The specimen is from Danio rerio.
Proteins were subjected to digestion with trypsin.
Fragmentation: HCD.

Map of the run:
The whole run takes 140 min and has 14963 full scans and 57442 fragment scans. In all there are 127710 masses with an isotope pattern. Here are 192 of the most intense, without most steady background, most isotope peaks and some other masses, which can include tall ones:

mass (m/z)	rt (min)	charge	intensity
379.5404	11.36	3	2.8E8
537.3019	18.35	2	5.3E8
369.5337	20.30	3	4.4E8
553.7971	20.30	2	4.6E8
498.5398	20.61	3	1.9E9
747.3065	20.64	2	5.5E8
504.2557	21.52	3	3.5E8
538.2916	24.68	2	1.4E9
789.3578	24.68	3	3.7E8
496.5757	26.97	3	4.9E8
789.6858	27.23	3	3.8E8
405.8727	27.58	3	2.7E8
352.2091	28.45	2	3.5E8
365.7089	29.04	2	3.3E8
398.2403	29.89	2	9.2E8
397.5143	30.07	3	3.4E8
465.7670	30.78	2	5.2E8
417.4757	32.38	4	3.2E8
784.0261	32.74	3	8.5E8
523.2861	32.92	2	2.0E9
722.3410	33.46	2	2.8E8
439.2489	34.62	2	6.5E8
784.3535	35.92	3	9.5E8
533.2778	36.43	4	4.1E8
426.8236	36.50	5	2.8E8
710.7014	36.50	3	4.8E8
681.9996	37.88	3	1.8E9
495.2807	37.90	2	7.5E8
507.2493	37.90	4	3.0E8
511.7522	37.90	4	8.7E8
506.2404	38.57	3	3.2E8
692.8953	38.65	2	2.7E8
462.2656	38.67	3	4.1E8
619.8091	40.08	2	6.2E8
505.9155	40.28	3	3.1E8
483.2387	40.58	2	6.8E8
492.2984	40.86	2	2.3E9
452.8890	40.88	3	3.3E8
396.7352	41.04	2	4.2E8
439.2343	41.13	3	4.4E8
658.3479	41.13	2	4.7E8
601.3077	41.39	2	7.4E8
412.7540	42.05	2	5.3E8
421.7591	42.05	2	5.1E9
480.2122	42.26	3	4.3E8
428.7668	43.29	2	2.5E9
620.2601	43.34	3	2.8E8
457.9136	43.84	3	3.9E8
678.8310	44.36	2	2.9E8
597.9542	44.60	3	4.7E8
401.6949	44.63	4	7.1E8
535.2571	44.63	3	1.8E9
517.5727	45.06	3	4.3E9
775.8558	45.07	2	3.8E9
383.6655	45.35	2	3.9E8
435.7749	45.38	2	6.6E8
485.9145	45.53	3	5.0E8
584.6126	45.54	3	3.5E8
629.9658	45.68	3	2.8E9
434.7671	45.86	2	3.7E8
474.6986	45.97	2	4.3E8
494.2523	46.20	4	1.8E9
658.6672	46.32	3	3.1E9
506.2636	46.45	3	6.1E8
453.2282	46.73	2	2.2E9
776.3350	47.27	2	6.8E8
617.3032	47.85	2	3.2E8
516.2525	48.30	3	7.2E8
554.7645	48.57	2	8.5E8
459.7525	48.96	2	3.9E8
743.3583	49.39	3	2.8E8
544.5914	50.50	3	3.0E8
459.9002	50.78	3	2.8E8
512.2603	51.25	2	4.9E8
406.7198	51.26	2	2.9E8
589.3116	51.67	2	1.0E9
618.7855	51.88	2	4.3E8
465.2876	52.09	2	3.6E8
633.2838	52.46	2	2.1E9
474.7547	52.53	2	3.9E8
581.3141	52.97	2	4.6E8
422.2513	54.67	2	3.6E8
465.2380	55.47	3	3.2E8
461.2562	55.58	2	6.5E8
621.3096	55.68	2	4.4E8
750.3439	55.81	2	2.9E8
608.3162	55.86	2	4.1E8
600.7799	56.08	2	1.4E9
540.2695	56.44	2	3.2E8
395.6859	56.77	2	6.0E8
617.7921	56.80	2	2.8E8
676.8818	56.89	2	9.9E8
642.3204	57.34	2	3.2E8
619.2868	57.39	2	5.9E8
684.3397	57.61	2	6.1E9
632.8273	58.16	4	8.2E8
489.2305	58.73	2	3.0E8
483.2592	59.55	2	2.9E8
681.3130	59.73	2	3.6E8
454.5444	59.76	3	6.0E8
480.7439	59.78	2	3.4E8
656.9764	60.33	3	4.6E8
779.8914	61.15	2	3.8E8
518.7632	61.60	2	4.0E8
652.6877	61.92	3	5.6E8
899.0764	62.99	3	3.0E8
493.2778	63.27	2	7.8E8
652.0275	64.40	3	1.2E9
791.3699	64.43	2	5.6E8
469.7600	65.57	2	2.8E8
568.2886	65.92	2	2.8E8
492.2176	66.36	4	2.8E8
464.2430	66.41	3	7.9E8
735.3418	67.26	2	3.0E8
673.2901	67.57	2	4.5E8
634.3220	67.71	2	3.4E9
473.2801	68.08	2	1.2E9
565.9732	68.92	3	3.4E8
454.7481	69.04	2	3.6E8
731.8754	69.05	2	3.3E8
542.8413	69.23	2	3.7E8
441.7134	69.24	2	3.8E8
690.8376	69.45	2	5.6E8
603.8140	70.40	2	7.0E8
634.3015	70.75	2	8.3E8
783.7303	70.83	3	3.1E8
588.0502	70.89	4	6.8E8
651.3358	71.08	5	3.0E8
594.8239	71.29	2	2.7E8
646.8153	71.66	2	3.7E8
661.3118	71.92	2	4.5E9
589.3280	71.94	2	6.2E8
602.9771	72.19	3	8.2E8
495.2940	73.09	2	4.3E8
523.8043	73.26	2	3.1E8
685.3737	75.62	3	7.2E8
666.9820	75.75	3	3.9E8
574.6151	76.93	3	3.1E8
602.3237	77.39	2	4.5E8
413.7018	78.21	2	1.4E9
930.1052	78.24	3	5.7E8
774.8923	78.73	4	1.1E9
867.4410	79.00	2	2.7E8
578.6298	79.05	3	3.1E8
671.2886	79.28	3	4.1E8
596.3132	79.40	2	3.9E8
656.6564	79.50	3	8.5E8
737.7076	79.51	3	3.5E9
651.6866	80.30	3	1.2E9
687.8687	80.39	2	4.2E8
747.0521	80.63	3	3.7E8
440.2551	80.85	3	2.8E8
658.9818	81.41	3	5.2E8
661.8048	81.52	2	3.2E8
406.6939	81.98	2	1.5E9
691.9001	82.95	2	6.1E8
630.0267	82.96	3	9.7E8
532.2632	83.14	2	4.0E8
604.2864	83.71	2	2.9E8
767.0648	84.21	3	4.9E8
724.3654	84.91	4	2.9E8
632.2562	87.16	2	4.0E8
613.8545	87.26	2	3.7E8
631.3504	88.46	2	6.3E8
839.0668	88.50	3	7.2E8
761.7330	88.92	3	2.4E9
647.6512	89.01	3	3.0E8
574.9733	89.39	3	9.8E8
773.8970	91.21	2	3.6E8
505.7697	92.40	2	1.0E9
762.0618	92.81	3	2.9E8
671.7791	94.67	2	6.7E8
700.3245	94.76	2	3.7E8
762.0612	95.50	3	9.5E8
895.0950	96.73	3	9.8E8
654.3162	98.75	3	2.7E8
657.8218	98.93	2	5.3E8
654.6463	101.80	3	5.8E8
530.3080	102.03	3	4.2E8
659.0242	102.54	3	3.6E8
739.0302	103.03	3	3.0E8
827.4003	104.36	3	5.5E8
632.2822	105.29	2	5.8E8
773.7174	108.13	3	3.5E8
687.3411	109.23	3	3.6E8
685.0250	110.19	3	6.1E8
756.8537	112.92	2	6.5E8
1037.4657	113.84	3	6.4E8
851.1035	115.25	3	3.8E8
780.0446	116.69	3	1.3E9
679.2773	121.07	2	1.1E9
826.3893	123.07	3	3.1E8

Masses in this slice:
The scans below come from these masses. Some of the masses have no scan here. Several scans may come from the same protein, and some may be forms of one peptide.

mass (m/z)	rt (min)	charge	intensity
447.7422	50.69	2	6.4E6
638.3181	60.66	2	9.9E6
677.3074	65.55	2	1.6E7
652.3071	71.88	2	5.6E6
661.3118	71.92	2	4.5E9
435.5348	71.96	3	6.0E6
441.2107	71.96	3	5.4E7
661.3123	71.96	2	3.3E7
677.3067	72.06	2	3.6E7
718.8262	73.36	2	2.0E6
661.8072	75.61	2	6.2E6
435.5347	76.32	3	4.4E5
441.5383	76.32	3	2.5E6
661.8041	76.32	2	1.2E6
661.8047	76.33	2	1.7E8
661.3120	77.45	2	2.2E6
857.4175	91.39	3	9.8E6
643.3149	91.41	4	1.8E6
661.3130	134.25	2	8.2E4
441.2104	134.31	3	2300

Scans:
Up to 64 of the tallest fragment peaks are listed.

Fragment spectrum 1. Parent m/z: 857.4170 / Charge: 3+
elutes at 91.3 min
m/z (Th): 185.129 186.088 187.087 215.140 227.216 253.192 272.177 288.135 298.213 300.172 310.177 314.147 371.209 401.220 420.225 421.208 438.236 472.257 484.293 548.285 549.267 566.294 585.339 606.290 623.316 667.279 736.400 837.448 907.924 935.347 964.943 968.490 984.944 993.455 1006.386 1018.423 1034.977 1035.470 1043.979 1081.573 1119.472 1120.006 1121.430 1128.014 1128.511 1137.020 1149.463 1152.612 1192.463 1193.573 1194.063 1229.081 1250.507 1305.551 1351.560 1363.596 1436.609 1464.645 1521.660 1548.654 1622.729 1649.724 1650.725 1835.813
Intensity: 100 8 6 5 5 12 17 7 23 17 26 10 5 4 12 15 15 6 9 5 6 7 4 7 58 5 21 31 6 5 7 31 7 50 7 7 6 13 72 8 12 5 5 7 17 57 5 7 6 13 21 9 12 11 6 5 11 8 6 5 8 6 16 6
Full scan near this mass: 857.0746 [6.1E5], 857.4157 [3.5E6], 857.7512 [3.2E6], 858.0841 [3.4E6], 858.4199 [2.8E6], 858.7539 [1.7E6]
Fragment assignments:
- 310.177: y2 +YK
- 438.236: y3 +Q
- 566.294: y4 +Q
- 623.316: y5 +G
- 736.400: y6 +I
- 837.448: y7 +T
- 968.490: y8 +M
- 1081.573: y9 +I
- 1152.612: y10 +A
- 907.924: y15²⁺
- 964.943: y16²⁺ +N
- 993.455: y17²⁺ +G
- 1043.979: y18²⁺ +T
- 1137.020: y19²⁺ +W
- 1229.081: y21²⁺ +AI
- 185.129: b2 +IA
- 298.213: b3 +I
- 484.293: b4 +W
- 585.339: b5 +T
- 420.225: y3-H2O
- 421.208: y3-NH3
- 548.285: y4-H2O
- 549.267: y4-NH3
- 606.290: y5-NH3
- 984.944: y17-NH3²⁺
- 1034.977: y18-H2O²⁺
- 1035.470: y18-NH3²⁺
- 1128.014: y19-H2O²⁺
- 1128.511: y19-NH3²⁺
- 186.088: int(GQ)
- 215.140: int(TI)
- 272.177: int(IW-CO)
- 288.135: int(WT)
- 300.172: int(IW)
- 314.147: int(GQQ)
- 371.209: int(AIW)
- 401.220: int(IWT)
- 472.257: int(AIWT)
Rank 1: IAIWTGNC[+45.9877]QNRDAIMTIGQQYK
ID confidence: 90%
Source protein: Eukaryotic translation initiation factor 4E family member 1c isoform X1 (eif4e1c, A0AC58H109)

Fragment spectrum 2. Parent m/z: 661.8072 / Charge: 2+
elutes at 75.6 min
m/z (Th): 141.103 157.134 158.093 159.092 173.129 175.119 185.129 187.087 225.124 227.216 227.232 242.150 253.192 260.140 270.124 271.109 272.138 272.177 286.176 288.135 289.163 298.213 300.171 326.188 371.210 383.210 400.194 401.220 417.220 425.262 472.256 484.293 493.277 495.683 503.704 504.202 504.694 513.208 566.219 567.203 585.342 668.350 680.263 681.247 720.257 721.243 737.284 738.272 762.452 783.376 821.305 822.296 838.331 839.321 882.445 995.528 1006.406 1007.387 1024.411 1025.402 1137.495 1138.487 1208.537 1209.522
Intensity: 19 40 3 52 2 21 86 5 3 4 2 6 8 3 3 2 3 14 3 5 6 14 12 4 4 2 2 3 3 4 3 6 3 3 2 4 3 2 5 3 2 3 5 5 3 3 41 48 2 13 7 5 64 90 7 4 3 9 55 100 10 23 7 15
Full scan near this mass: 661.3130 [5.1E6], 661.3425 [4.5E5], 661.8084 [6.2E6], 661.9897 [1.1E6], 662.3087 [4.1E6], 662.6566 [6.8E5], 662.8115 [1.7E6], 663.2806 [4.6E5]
Relative to scan 1, this peptide measures about 1247.63 Da lighter. Recurring here: scan 1's b2, b3, b4 and b5. Moved by the same mass, divided by the ion's charge: that scan's y19²⁺ to 513.208 (y8²⁺ here).
Fragment assignments:
- 175.119: y1 +R
- 289.163: y2 +N
- 417.220: y3 +Q
- 566.219: y4 +C[+45.9877]
- 681.247: y5 +N[+0.9840]
- 738.272: y6 +G
- 839.321: y7 +T
- 1025.402: y8 +W
- 513.208: y8²⁺
- 1138.487: y9 +I
- 1209.522: y10 +A
- 185.129: b2 +IA
- 298.213: b3 +I
- 484.293: b4 +W
- 585.342: b5 +T
- 158.093: y1-NH3
- 272.138: y2-NH3
- 400.194: y3-NH3
- 721.243: y6-NH3
- 821.305: y7-H2O
- 822.296: y7-NH3
- 1007.387: y8-H2O
- 504.202: y8-H2O²⁺
- 504.694: y8-NH3²⁺
- 157.134: a2
- 260.140: int(WT-CO)
- 270.124: int(WT-H2O)
- 272.177: int(IW-CO)
- 288.135: int(WT)
- 300.171: int(IW)
- 371.210: int(AIW)
- 383.210: int(IWT-H2O)
- 401.220: int(IWT)
- 472.256: int(AIWT)
- 159.092: imm W
Rank 1: IAIWTGN[+0.9840]C[+45.9877]QNR
ID confidence: 80%
Source protein: Eukaryotic translation initiation factor 4E family member 1c isoform X1 (eif4e1c, A0AC58H109), if the peptide is right

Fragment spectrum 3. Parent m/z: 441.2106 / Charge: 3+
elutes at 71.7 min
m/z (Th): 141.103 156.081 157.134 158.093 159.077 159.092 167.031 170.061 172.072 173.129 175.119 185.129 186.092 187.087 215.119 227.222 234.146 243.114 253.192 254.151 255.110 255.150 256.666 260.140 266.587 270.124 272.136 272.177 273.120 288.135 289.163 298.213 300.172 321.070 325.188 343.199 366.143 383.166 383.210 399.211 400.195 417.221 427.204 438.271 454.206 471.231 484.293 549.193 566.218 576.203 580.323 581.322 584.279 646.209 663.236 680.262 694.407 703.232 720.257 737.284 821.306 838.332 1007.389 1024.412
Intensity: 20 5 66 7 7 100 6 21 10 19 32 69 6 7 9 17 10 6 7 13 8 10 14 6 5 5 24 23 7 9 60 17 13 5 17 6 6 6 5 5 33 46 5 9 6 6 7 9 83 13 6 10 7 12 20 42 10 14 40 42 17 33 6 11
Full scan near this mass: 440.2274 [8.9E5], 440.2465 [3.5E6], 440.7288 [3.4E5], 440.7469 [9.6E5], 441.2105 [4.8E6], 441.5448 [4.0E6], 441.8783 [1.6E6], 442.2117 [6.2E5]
Relative to scan 1, this peptide measures about 1248.62 Da lighter. Recurring here: that scan's b2, b3 and b4.
Fragment assignments:
- 175.119: y1 +R
- 289.163: y2 +N
- 417.221: y3 +Q
- 566.218: y4 +C[+45.9877]
- 680.262: y5 +N
- 737.284: y6 +G
- 838.332: y7 +T
- 1024.412: y8 +W
- 185.129: b2 +IA
- 298.213: b3 +I
- 484.293: b4 +W
- 158.093: y1-NH3
- 272.136: y2-NH3
- 399.211: y3-H2O
- 400.195: y3-NH3
- 549.193: y4-NH3
- 663.236: y5-NH3
- 720.257: y6-NH3
- 821.306: y7-NH3
- 1007.389: y8-NH3
- 157.134: a2
- 159.077: int(TG)
- 172.072: int(GN)
- 255.110: int(TGN-H2O)
- 260.140: int(WT-CO)
- 270.124: int(WT-H2O)
- 272.177: int(IW-CO)
- 273.120: int(TGN)
- 288.135: int(WT)
- 300.172: int(IW)
- 321.070: int(GNC[+45.9877])
- 159.092: imm W
Rank 1: IAIWTGNC[+45.9877]QNR
ID confidence: 90%
Source protein: Eukaryotic translation initiation factor 4E family member 1c isoform X1 (eif4e1c, A0AC58H109)

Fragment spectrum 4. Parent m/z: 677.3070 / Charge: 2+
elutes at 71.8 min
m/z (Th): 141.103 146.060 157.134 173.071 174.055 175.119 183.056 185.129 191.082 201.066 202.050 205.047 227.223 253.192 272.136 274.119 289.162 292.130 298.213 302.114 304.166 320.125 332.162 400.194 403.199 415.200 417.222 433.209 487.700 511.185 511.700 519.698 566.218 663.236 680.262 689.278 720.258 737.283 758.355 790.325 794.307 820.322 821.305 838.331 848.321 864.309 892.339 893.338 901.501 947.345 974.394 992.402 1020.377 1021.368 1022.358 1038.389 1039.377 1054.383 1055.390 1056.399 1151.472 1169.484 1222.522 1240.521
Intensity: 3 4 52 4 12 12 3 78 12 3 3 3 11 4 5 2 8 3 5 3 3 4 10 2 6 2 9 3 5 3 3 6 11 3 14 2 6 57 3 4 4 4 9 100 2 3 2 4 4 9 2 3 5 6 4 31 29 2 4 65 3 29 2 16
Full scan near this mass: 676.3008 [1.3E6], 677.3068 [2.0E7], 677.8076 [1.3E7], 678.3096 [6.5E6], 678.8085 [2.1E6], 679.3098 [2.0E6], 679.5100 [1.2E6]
Fragment assignments:
- 175.119: y1 +R
- 289.162: y2 +N
- 417.222: y3 +Q
- 566.218: y4 +C[+45.9877]
- 680.262: y5 +N
- 737.283: y6 +G
- 838.331: y7 +T
- 1056.399: y8 +W[+31.9898]
- 1169.484: y9 +I
- 1240.521: y10 +A
- 185.129: b2 +IA
- 298.213: b3 +I
- 272.136: y2-NH3
- 400.194: y3-NH3
- 663.236: y5-NH3
- 720.258: y6-NH3
- 820.322: y7-H2O
- 821.305: y7-NH3
- 1038.389: y8-H2O
- 1039.377: y8-NH3
- 519.698: y8-H2O²⁺
- 1151.472: y9-H2O
- 1222.522: y10-H2O
- 157.134: a2
- 292.130: int(W[+31.9898]T-CO)
- 302.114: int(W[+31.9898]T-H2O)
- 304.166: int(IW[+31.9898]-CO)
- 320.125: int(W[+31.9898]T)
- 332.162: int(IW[+31.9898])
- 403.199: int(AIW[+31.9898])
- 415.200: int(IW[+31.9898]T-H2O)
- 433.209: int(IW[+31.9898]T)
Rank 1: IAIW[+31.9898]TGNC[+45.9877]QNR
ID confidence: 40%
Source protein: Eukaryotic translation initiation factor 4E family member 1c isoform X1 (eif4e1c, A0AC58H109), if the peptide is right

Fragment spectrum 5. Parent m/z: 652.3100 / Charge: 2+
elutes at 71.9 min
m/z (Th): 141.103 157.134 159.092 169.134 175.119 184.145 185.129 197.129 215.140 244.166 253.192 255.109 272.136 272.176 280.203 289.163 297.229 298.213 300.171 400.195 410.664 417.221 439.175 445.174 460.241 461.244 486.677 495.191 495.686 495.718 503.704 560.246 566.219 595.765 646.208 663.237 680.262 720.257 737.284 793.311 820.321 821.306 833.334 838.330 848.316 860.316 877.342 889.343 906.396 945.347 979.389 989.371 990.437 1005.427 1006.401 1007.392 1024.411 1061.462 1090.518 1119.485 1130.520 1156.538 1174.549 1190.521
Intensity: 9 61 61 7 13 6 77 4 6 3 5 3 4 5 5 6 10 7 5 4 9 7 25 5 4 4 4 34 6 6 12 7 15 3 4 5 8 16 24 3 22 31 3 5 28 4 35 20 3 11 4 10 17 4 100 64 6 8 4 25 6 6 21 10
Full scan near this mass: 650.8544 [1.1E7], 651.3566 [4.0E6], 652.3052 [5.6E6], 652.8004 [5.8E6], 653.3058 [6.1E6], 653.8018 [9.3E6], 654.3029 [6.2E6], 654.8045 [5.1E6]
Fragment assignments:
- 175.119: y1 +R
- 289.163: y2 +N
- 417.221: y3 +Q
- 566.219: y4 +C[+45.9877]
- 680.262: y5 +N
- 737.284: y6 +G
- 820.321: y7 +T[-18.0106]
- 410.664: y7²⁺
- 1006.401: y8 +W
- 503.704: y8²⁺
- 1119.485: y9 +I
- 560.246: y9²⁺
- 1190.521: y10 +A
- 595.765: y10²⁺
- 185.129: b2 +IA
- 298.213: b3 +I
- 272.136: y2-NH3
- 400.195: y3-NH3
- 663.237: y5-NH3
- 720.257: y6-NH3
- 989.371: y8-NH3
- 495.191: y8-NH3²⁺
- 280.203: b3-H2O
- 157.134: a2
- 255.109: int(T[-18.0106]GN)
- 272.176: int(IW-CO)
- 300.171: int(IW)
- 159.092: imm W
Rank 1: IAIWT[-18.0106]GNC[+45.9877]QNR
ID confidence: 40%
Source protein: Eukaryotic translation initiation factor 4E family member 1c isoform X1 (eif4e1c, A0AC58H109), if the peptide is right

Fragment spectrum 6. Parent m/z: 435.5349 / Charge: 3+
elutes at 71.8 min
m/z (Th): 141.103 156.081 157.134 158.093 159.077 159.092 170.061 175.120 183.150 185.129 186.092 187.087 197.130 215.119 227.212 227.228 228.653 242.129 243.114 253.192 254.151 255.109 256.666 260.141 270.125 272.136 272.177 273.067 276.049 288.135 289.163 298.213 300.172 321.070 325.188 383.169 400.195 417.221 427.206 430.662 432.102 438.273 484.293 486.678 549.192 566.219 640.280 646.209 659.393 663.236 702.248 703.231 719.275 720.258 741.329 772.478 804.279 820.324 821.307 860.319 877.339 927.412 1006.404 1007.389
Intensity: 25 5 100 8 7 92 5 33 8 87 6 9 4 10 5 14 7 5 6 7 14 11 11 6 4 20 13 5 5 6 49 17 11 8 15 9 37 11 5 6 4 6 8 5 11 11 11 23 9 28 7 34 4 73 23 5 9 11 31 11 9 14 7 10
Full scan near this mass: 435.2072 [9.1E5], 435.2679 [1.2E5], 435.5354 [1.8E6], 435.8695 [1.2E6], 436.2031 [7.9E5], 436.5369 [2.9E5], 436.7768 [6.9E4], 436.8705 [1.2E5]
Fragment assignments: nothing assigned
Rank 1: unassigned

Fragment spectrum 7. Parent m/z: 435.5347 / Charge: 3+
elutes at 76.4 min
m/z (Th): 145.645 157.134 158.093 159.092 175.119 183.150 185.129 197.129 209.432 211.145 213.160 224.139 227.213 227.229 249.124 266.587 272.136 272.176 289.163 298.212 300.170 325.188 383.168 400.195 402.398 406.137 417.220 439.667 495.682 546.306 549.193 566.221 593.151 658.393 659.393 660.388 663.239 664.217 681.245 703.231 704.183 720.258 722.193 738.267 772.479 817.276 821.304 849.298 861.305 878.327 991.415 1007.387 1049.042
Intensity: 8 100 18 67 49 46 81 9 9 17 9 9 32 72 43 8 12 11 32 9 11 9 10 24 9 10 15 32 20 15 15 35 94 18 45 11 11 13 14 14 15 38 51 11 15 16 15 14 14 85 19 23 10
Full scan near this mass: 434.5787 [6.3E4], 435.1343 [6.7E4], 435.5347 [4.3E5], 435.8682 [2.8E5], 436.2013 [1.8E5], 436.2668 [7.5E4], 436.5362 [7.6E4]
Fragment assignments:
- 175.119: y1 +R
- 289.163: y2 +N
- 417.220: y3 +Q
- 566.221: y4 +C[+45.9877]
- 663.239: y5 +N[-17.0265]
- 720.258: y6 +G
- 821.304: y7 +T
- 1007.387: y8 +W
- 185.129: b2 +IA
- 298.212: b3 +I
- 158.093: y1-NH3
- 272.136: y2-NH3
- 400.195: y3-NH3
- 549.193: y4-NH3
- 703.231: y6-NH3
- 495.682: y8-NH3²⁺
- 157.134: a2
- 272.176: int(IW-CO)
- 300.170: int(IW)
- 159.092: imm W
Rank 1: IAIWTGN[-17.0265]C[+45.9877]QNR
ID confidence: 35%
Source protein: Eukaryotic translation initiation factor 4E family member 1c isoform X1 (eif4e1c, A0AC58H109), if the peptide is right

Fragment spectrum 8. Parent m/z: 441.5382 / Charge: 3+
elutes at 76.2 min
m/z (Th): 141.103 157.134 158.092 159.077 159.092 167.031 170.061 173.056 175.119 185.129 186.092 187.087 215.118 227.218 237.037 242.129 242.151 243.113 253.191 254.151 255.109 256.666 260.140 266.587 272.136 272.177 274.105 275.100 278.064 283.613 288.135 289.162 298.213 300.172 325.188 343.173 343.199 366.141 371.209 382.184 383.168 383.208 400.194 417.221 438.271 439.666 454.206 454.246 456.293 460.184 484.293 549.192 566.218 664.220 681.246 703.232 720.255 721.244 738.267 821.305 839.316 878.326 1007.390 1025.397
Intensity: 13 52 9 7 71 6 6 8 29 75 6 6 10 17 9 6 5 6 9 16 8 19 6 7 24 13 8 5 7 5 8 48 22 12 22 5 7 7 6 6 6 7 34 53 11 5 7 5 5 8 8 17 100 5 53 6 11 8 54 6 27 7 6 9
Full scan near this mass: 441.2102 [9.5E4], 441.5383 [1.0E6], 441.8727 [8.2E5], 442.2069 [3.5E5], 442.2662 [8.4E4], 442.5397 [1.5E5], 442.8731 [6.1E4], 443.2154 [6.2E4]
Compared with scan 3, the neutral mass is about 0.98 Da heavier. Recurring here: that scan's b2, b3, b4, y1, y2, y3 and y4. Shifted by that mass: scan 3's y5 to 681.246, y6 to 738.267, y7 to 839.316, y8 to 1025.397.
Fragment assignments:
- 175.119: y1 +R
- 289.162: y2 +N
- 417.221: y3 +Q
- 566.218: y4 +C[+45.9877]
- 283.613: y4²⁺
- 681.246: y5 +N[+0.9840]
- 738.267: y6 +G
- 839.316: y7 +T
- 1025.397: y8 +W
- 185.129: b2 +IA
- 298.213: b3 +I
- 484.293: b4 +W
- 158.092: y1-NH3
- 272.136: y2-NH3
- 400.194: y3-NH3
- 549.192: y4-NH3
- 275.100: y4-NH3²⁺
- 664.220: y5-NH3
- 721.244: y6-NH3
- 821.305: y7-H2O
- 1007.390: y8-H2O
- 157.134: a2
- 159.077: int(TG)
- 173.056: int(GN[+0.9840])
- 260.140: int(WT-CO)
- 272.177: int(IW-CO)
- 274.105: int(TGN[+0.9840])
- 278.064: int(C[+45.9877]Q)
- 288.135: int(WT)
- 300.172: int(IW)
- 371.209: int(AIW)
- 460.184: int(WTGN[+0.9840])
- 159.092: imm W
Rank 1: IAIWTGN[+0.9840]C[+45.9877]QNR
ID confidence: 90%
Source protein: Eukaryotic translation initiation factor 4E family member 1c isoform X1 (eif4e1c, A0AC58H109)

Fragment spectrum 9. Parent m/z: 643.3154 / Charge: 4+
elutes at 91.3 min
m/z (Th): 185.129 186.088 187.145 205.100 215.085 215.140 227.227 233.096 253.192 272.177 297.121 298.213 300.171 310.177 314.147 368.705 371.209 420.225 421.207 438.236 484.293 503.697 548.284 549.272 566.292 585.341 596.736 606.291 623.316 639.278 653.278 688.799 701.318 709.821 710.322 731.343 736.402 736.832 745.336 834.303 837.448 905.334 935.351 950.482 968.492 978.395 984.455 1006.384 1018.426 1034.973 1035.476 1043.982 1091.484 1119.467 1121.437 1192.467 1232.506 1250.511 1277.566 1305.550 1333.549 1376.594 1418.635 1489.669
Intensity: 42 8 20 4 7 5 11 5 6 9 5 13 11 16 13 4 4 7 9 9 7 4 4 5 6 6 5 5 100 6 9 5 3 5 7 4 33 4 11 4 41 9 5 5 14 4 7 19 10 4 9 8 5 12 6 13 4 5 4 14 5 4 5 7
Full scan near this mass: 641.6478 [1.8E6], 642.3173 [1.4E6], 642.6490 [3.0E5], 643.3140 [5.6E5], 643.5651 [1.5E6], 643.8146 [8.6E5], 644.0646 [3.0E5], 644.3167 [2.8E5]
Same neutral mass as scan 1, in a different charge state and at about the same time. Recurring here: scan 1's y2, y3, y4, y5, y6, y7, y8 and y18²⁺.
Fragment assignments:
- 310.177: y2 +YK
- 438.236: y3 +Q
- 566.292: y4 +Q
- 623.316: y5 +G
- 736.402: y6 +I
- 368.705: y6²⁺
- 837.448: y7 +T
- 968.492: y8 +M
- 1043.982: y18²⁺
- 185.129: b2 +IA
- 298.213: b3 +I
- 484.293: b4 +W
- 585.341: b5 +T
- 1418.635: b12
- 709.821: b12²⁺
- 1489.669: b13 +A
- 745.336: b13²⁺
- 420.225: y3-H2O
- 421.207: y3-NH3
- 548.284: y4-H2O
- 549.272: y4-NH3
- 606.291: y5-NH3
- 950.482: y8-H2O
- 984.455: y17-H2O²⁺
- 1034.973: y18-H2O²⁺
- 1035.476: y18-NH3²⁺
- 736.832: b13-NH3²⁺
- 186.088: int(GQ)
- 187.145: int(TI-CO)
- 205.100: int(MT-CO)
- 215.085: int(MT-H2O)
- 215.140: int(TI)
- 233.096: int(MT)
- 272.177: int(IW-CO)
- 300.171: int(IW)
- 314.147: int(GQQ)
- 371.209: int(AIW)
- 710.322: b12²⁺+i
Rank 1: IAIWTGNC[+45.9877]QNRDAIMTIGQQYK
ID confidence: 90%
Source protein: Eukaryotic translation initiation factor 4E family member 1c isoform X1 (eif4e1c, A0AC58H109)

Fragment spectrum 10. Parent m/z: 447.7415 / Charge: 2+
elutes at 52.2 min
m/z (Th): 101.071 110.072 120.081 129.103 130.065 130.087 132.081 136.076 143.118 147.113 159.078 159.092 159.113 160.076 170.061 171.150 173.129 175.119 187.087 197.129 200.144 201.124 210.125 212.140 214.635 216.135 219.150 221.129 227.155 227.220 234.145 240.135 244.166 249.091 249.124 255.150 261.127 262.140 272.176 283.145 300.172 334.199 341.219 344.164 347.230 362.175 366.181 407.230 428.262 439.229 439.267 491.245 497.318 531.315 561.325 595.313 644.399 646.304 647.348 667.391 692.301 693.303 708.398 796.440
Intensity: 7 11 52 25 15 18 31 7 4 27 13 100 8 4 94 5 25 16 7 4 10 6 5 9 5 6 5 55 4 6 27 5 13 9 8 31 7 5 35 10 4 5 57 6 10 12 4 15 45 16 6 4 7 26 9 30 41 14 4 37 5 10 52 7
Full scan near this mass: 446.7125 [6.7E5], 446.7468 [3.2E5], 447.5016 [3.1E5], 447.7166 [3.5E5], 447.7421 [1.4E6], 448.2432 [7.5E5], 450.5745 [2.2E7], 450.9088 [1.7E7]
Fragment assignments:
- 147.113: y1 +K
- 234.145: y2 +S
- 347.230: y3 +L
- 595.313: y5 +M[Oxidation]T
- 708.398: y6 +L
- 300.172: b2 +WL
- 129.103: y1-H2O
- 130.087: y1-NH3
- 216.135: y2-H2O
- 531.315: y5-CH4SO
- 644.399: y6-CH4SO
- 272.176: a2
- 439.229: prec-NH3²⁺
- 344.164: int(LM[Oxidation]T-H2O)
- 362.175: int(LM[Oxidation]T)
- 159.092: imm W
Rank 1: WLM[Oxidation]TLSK
ID confidence: 98%
Source protein: Eukaryotic translation initiation factor 4E family member 1c isoform X1 (eif4e1c, A0AC58H109)

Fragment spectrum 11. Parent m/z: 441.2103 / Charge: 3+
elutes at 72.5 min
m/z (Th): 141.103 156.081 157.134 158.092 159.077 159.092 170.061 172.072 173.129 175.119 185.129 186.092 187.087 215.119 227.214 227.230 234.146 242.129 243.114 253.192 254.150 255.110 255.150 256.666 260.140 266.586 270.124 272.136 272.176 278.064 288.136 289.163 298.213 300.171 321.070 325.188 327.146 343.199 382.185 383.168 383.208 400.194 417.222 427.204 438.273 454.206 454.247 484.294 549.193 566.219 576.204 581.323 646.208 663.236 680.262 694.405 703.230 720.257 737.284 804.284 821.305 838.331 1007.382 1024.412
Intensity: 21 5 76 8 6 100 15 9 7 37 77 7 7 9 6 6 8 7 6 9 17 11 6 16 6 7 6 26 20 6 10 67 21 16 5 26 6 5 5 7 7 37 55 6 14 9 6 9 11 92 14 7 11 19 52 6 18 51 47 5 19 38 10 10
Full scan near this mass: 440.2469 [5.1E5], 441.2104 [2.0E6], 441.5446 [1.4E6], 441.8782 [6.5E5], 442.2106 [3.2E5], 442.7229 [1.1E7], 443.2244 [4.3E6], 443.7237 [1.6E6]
Same precursor as scan 3. Shared peaks include that scan's y1, y2, y3, y4, y5, y6, y7 and y8.
Fragment assignments:
- 175.119: y1 +R
- 289.163: y2 +N
- 417.222: y3 +Q
- 566.219: y4 +C[+45.9877]
- 680.262: y5 +N
- 737.284: y6 +G
- 838.331: y7 +T
- 1024.412: y8 +W
- 185.129: b2 +IA
- 298.213: b3 +I
- 484.294: b4 +W
- 158.092: y1-NH3
- 272.136: y2-NH3
- 400.194: y3-NH3
- 549.193: y4-NH3
- 663.236: y5-NH3
- 720.257: y6-NH3
- 821.305: y7-NH3
- 1007.382: y8-NH3
- 157.134: a2
- 159.077: int(TG)
- 172.072: int(GN)
- 260.140: int(WT-CO)
- 270.124: int(WT-H2O)
- 272.176: int(IW-CO)
- 278.064: int(C[+45.9877]Q)
- 288.136: int(WT)
- 300.171: int(IW)
- 321.070: int(GNC[+45.9877])
- 159.092: imm W
Rank 1: IAIWTGNC[+45.9877]QNR
ID confidence: 90%
Source protein: Eukaryotic translation initiation factor 4E family member 1c isoform X1 (eif4e1c, A0AC58H109)

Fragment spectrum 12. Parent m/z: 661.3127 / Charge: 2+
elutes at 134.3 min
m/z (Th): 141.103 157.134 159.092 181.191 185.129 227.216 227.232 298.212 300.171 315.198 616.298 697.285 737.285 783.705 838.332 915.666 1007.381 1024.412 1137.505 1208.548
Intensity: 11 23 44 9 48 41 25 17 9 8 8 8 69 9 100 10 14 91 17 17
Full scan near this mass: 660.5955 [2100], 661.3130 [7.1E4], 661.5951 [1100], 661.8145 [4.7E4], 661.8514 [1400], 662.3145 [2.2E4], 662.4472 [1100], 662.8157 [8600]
Same neutral mass as scan 3, at another charge, but 63 min later. The peaks in common include that scan's b2, b3, y6, y7 and y8.
Fragment assignments:
- 737.285: y6
- 838.332: y7 +T
- 1024.412: y8 +W
- 1137.505: y9 +I
- 185.129: b2 +IA
- 298.212: b3 +I
- 1007.381: y8-NH3
- 157.134: a2
- 300.171: int(IW)
- 159.092: imm W
Rank 1: IAIWTGNC[+45.9877]QNR
ID confidence: 90%
Source protein: Eukaryotic translation initiation factor 4E family member 1c isoform X1 (eif4e1c, A0AC58H109)

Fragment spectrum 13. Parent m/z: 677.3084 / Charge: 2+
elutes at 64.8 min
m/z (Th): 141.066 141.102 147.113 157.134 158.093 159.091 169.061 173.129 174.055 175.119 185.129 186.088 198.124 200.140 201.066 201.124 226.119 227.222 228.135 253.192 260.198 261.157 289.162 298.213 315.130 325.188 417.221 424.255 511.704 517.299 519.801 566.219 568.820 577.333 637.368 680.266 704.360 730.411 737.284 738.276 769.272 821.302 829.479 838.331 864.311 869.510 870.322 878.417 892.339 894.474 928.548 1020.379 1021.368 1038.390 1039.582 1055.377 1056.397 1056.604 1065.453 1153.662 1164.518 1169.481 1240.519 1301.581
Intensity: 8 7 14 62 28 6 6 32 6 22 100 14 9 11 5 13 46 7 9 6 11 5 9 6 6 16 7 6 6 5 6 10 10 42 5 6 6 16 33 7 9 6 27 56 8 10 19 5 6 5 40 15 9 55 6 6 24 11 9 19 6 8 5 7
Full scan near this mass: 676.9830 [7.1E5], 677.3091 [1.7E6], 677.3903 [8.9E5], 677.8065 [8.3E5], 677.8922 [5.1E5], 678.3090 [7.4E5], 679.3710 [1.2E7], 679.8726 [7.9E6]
Fragment assignments:
- 175.119: y1 +R
- 289.162: y2 +N
- 417.221: y3 +Q
- 566.219: y4 +C[+45.9877]
- 680.266: y5 +N
- 737.284: y6 +G
- 838.331: y7 +T
- 1056.397: y8 +W[+31.9898]
- 1169.481: y9 +I
- 1240.519: y10 +A
- 185.129: b2 +IA
- 298.213: b3 +I
- 1065.453: b9
- 158.093: y1-NH3
- 821.302: y7-NH3
- 1038.390: y8-H2O
- 157.134: a2
- 159.091: imm W
Rank 1: IAIW[+31.9898]TGNC[+45.9877]QNR
ID confidence: 40%
Source protein: Eukaryotic translation initiation factor 4E family member 1c isoform X1 (eif4e1c, A0AC58H109), if the peptide is right

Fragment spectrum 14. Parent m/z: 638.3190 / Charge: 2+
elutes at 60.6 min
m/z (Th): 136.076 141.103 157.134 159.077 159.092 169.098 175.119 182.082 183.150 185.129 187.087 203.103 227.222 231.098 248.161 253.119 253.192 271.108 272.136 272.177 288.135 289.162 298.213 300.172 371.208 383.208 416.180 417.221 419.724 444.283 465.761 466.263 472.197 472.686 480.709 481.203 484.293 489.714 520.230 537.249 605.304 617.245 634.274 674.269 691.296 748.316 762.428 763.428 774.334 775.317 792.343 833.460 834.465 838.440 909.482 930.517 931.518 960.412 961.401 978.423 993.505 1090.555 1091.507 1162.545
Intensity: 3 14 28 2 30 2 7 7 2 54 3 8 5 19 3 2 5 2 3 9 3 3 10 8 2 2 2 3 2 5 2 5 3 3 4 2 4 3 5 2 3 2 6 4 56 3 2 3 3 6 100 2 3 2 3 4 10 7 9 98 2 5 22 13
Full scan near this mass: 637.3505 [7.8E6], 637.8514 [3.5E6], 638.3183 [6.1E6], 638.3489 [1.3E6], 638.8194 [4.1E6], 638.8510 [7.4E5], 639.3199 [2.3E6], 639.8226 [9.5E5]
Against scan 11, the neutral mass is about 45.99 Da lighter. The peaks in common include scan 11's b2, b3, b4, y1, y2 and y3. Moved by the same mass: that scan's y4 to 520.230, y5 to 634.274, y6 to 691.296, y7 to 792.343, y8 to 978.423.
Fragment assignments:
- 175.119: y1 +R
- 289.162: y2 +N
- 417.221: y3 +Q
- 520.230: y4 +C
- 634.274: y5 +N
- 691.296: y6 +G
- 792.343: y7 +T
- 978.423: y8 +W
- 489.714: y8²⁺
- 1091.507: y9 +I
- 1162.545: y10 +A
- 185.129: b2 +IA
- 298.213: b3 +I
- 484.293: b4 +W
- 272.136: y2-NH3
- 617.245: y5-NH3
- 674.269: y6-NH3
- 774.334: y7-H2O
- 775.317: y7-NH3
- 960.412: y8-H2O
- 961.401: y8-NH3
- 480.709: y8-H2O²⁺
- 481.203: y8-NH3²⁺
- 537.249: y9-H2O²⁺
- 157.134: a2
- 159.077: int(TG)
- 272.177: int(IW-CO)
- 288.135: int(WT)
- 300.172: int(IW)
- 371.208: int(AIW)
- 159.092: imm W
Rank 1: IAIWTGNCQNR
ID confidence: 90%
Source protein: Eukaryotic translation initiation factor 4E family member 1c isoform X1 (eif4e1c, A0AC58H109)

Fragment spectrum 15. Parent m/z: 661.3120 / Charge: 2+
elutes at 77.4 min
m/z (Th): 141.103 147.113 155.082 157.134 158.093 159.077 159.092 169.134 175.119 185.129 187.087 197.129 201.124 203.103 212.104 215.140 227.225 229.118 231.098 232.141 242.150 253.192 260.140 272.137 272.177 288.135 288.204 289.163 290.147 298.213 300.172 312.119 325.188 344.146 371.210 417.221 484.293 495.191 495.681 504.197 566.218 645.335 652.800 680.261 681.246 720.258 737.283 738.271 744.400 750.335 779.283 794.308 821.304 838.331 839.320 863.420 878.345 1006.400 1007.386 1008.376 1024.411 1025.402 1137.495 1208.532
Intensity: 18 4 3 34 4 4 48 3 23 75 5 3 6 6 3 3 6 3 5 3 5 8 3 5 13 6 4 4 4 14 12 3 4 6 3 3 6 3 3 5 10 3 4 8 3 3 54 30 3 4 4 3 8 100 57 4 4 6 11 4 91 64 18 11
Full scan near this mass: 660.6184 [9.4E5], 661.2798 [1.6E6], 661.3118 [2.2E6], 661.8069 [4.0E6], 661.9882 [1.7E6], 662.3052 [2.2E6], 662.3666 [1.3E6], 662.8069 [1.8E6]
Same neutral mass as scan 11, in a different charge state, but 5 min later. Recurring here: scan 11's y1, y2, y3, y4, y5, y6, y7 and y8.
Fragment assignments:
- 175.119: y1 +R
- 289.163: y2 +N
- 417.221: y3 +Q
- 566.218: y4 +C[+45.9877]
- 680.261: y5 +N
- 737.283: y6 +G
- 838.331: y7 +T
- 1024.411: y8 +W
- 1137.495: y9 +I
- 1208.532: y10 +A
- 185.129: b2 +IA
- 298.213: b3 +I
- 484.293: b4 +W
- 158.093: y1-NH3
- 272.137: y2-NH3
- 720.258: y6-NH3
- 821.304: y7-NH3
- 1006.400: y8-H2O
- 1007.386: y8-NH3
- 504.197: y8-NH3²⁺
- 157.134: a2
- 652.800: prec-NH3²⁺
- 159.077: int(TG)
- 260.140: int(WT-CO)
- 272.177: int(IW-CO)
- 288.135: int(WT)
- 300.172: int(IW)
- 371.210: int(AIW)
- 159.092: imm W
Rank 1: IAIWTGNC[+45.9877]QNR
ID confidence: 90%
Source protein: Eukaryotic translation initiation factor 4E family member 1c isoform X1 (eif4e1c, A0AC58H109)

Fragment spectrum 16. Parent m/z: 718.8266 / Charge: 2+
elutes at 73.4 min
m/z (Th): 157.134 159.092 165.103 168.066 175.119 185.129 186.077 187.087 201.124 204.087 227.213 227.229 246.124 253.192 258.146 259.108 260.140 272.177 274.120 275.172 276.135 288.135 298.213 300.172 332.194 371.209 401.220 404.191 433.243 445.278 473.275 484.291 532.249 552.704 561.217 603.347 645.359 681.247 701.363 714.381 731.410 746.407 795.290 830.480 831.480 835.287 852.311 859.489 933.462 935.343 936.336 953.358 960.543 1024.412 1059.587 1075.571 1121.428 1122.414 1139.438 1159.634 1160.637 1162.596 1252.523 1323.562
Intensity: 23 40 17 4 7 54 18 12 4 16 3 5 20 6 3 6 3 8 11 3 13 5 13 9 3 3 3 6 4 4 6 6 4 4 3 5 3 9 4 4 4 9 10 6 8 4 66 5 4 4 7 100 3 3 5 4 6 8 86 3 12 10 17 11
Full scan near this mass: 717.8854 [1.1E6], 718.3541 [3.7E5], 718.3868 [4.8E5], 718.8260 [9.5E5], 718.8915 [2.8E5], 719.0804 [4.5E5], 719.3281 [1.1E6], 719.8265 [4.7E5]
Against scan 12, the neutral mass is about 115.03 Da heavier. Shared peaks include scan 12's b2 and b3. Shifted by that mass: scan 12's y6 to 852.311 (y7 here), y7 to 953.358 (y8 here), y8 to 1139.438 (y9 here), y9 to 1252.523 (y10 here).
Fragment assignments:
- 404.191: y3 +NRD
- 532.249: y4 +Q
- 681.247: y5 +C[+45.9877]
- 795.290: y6 +N
- 852.311: y7 +G
- 953.358: y8 +T
- 1139.438: y9 +W
- 1252.523: y10 +I
- 1323.562: y11 +A
- 185.129: b2 +IA
- 298.213: b3 +I
- 484.291: b4 +W
- 835.287: y7-NH3
- 935.343: y8-H2O
- 936.336: y8-NH3
- 1121.428: y9-H2O
- 1122.414: y9-NH3
- 561.217: y9-H2O²⁺
- 157.134: a2
- 260.140: int(WT-CO)
- 272.177: int(IW-CO)
- 288.135: int(WT)
- 300.172: int(IW)
- 371.209: int(AIW)
- 401.220: int(IWT)
- 159.092: imm W
Rank 1: IAIWTGNC[+45.9877]QNRD
ID confidence: 90%
Source protein: Eukaryotic translation initiation factor 4E family member 1c isoform X1 (eif4e1c, A0AC58H109)

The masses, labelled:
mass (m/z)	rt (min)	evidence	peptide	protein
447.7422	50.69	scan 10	WLM[Oxidation]TLSK	eif4e1c
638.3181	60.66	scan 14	IAIWTGNCQNR	eif4e1c
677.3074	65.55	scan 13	IAIW[+31.9898]TGNC[+45.9877]QNR (only a guess)	eif4e1c, if the peptide is right
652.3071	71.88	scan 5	IAIWT[-18.0106]GNC[+45.9877]QNR (only a guess)	eif4e1c, if the peptide is right
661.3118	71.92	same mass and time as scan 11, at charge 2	IAIWTGNC[+45.9877]QNR	eif4e1c
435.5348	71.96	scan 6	unlabelled	-
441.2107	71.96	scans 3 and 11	IAIWTGNC[+45.9877]QNR	eif4e1c
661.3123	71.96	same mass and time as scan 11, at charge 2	IAIWTGNC[+45.9877]QNR	eif4e1c
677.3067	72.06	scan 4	IAIW[+31.9898]TGNC[+45.9877]QNR (only a guess)	eif4e1c, if the peptide is right
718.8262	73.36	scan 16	IAIWTGNC[+45.9877]QNRD	eif4e1c
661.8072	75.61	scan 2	IAIWTGN[+0.9840]C[+45.9877]QNR (uncertain)	eif4e1c, if the peptide is right
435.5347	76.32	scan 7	IAIWTGN[-17.0265]C[+45.9877]QNR (only a guess)	eif4e1c, if the peptide is right
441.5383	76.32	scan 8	IAIWTGN[+0.9840]C[+45.9877]QNR	eif4e1c
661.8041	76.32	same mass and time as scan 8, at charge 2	IAIWTGN[+0.9840]C[+45.9877]QNR	eif4e1c
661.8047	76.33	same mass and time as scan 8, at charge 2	IAIWTGN[+0.9840]C[+45.9877]QNR	eif4e1c
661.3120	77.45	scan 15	IAIWTGNC[+45.9877]QNR	eif4e1c
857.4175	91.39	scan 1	IAIWTGNC[+45.9877]QNRDAIMTIGQQYK	eif4e1c
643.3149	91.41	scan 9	IAIWTGNC[+45.9877]QNRDAIMTIGQQYK	eif4e1c
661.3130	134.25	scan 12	IAIWTGNC[+45.9877]QNR	eif4e1c
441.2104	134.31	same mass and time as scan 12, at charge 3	IAIWTGNC[+45.9877]QNR	eif4e1c

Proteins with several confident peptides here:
- Scans 1, 3, 8, 9, 10, 11, 12, 14, 15 and 16: 4 peptides of Eukaryotic translation initiation factor 4E family member 1c isoform X1 (eif4e1c, A0AC58H109). These scans cover residues 126-132 and 210-231 of its 264 residues. Scans 2, 4, 5, 7 and 13 may belong here too.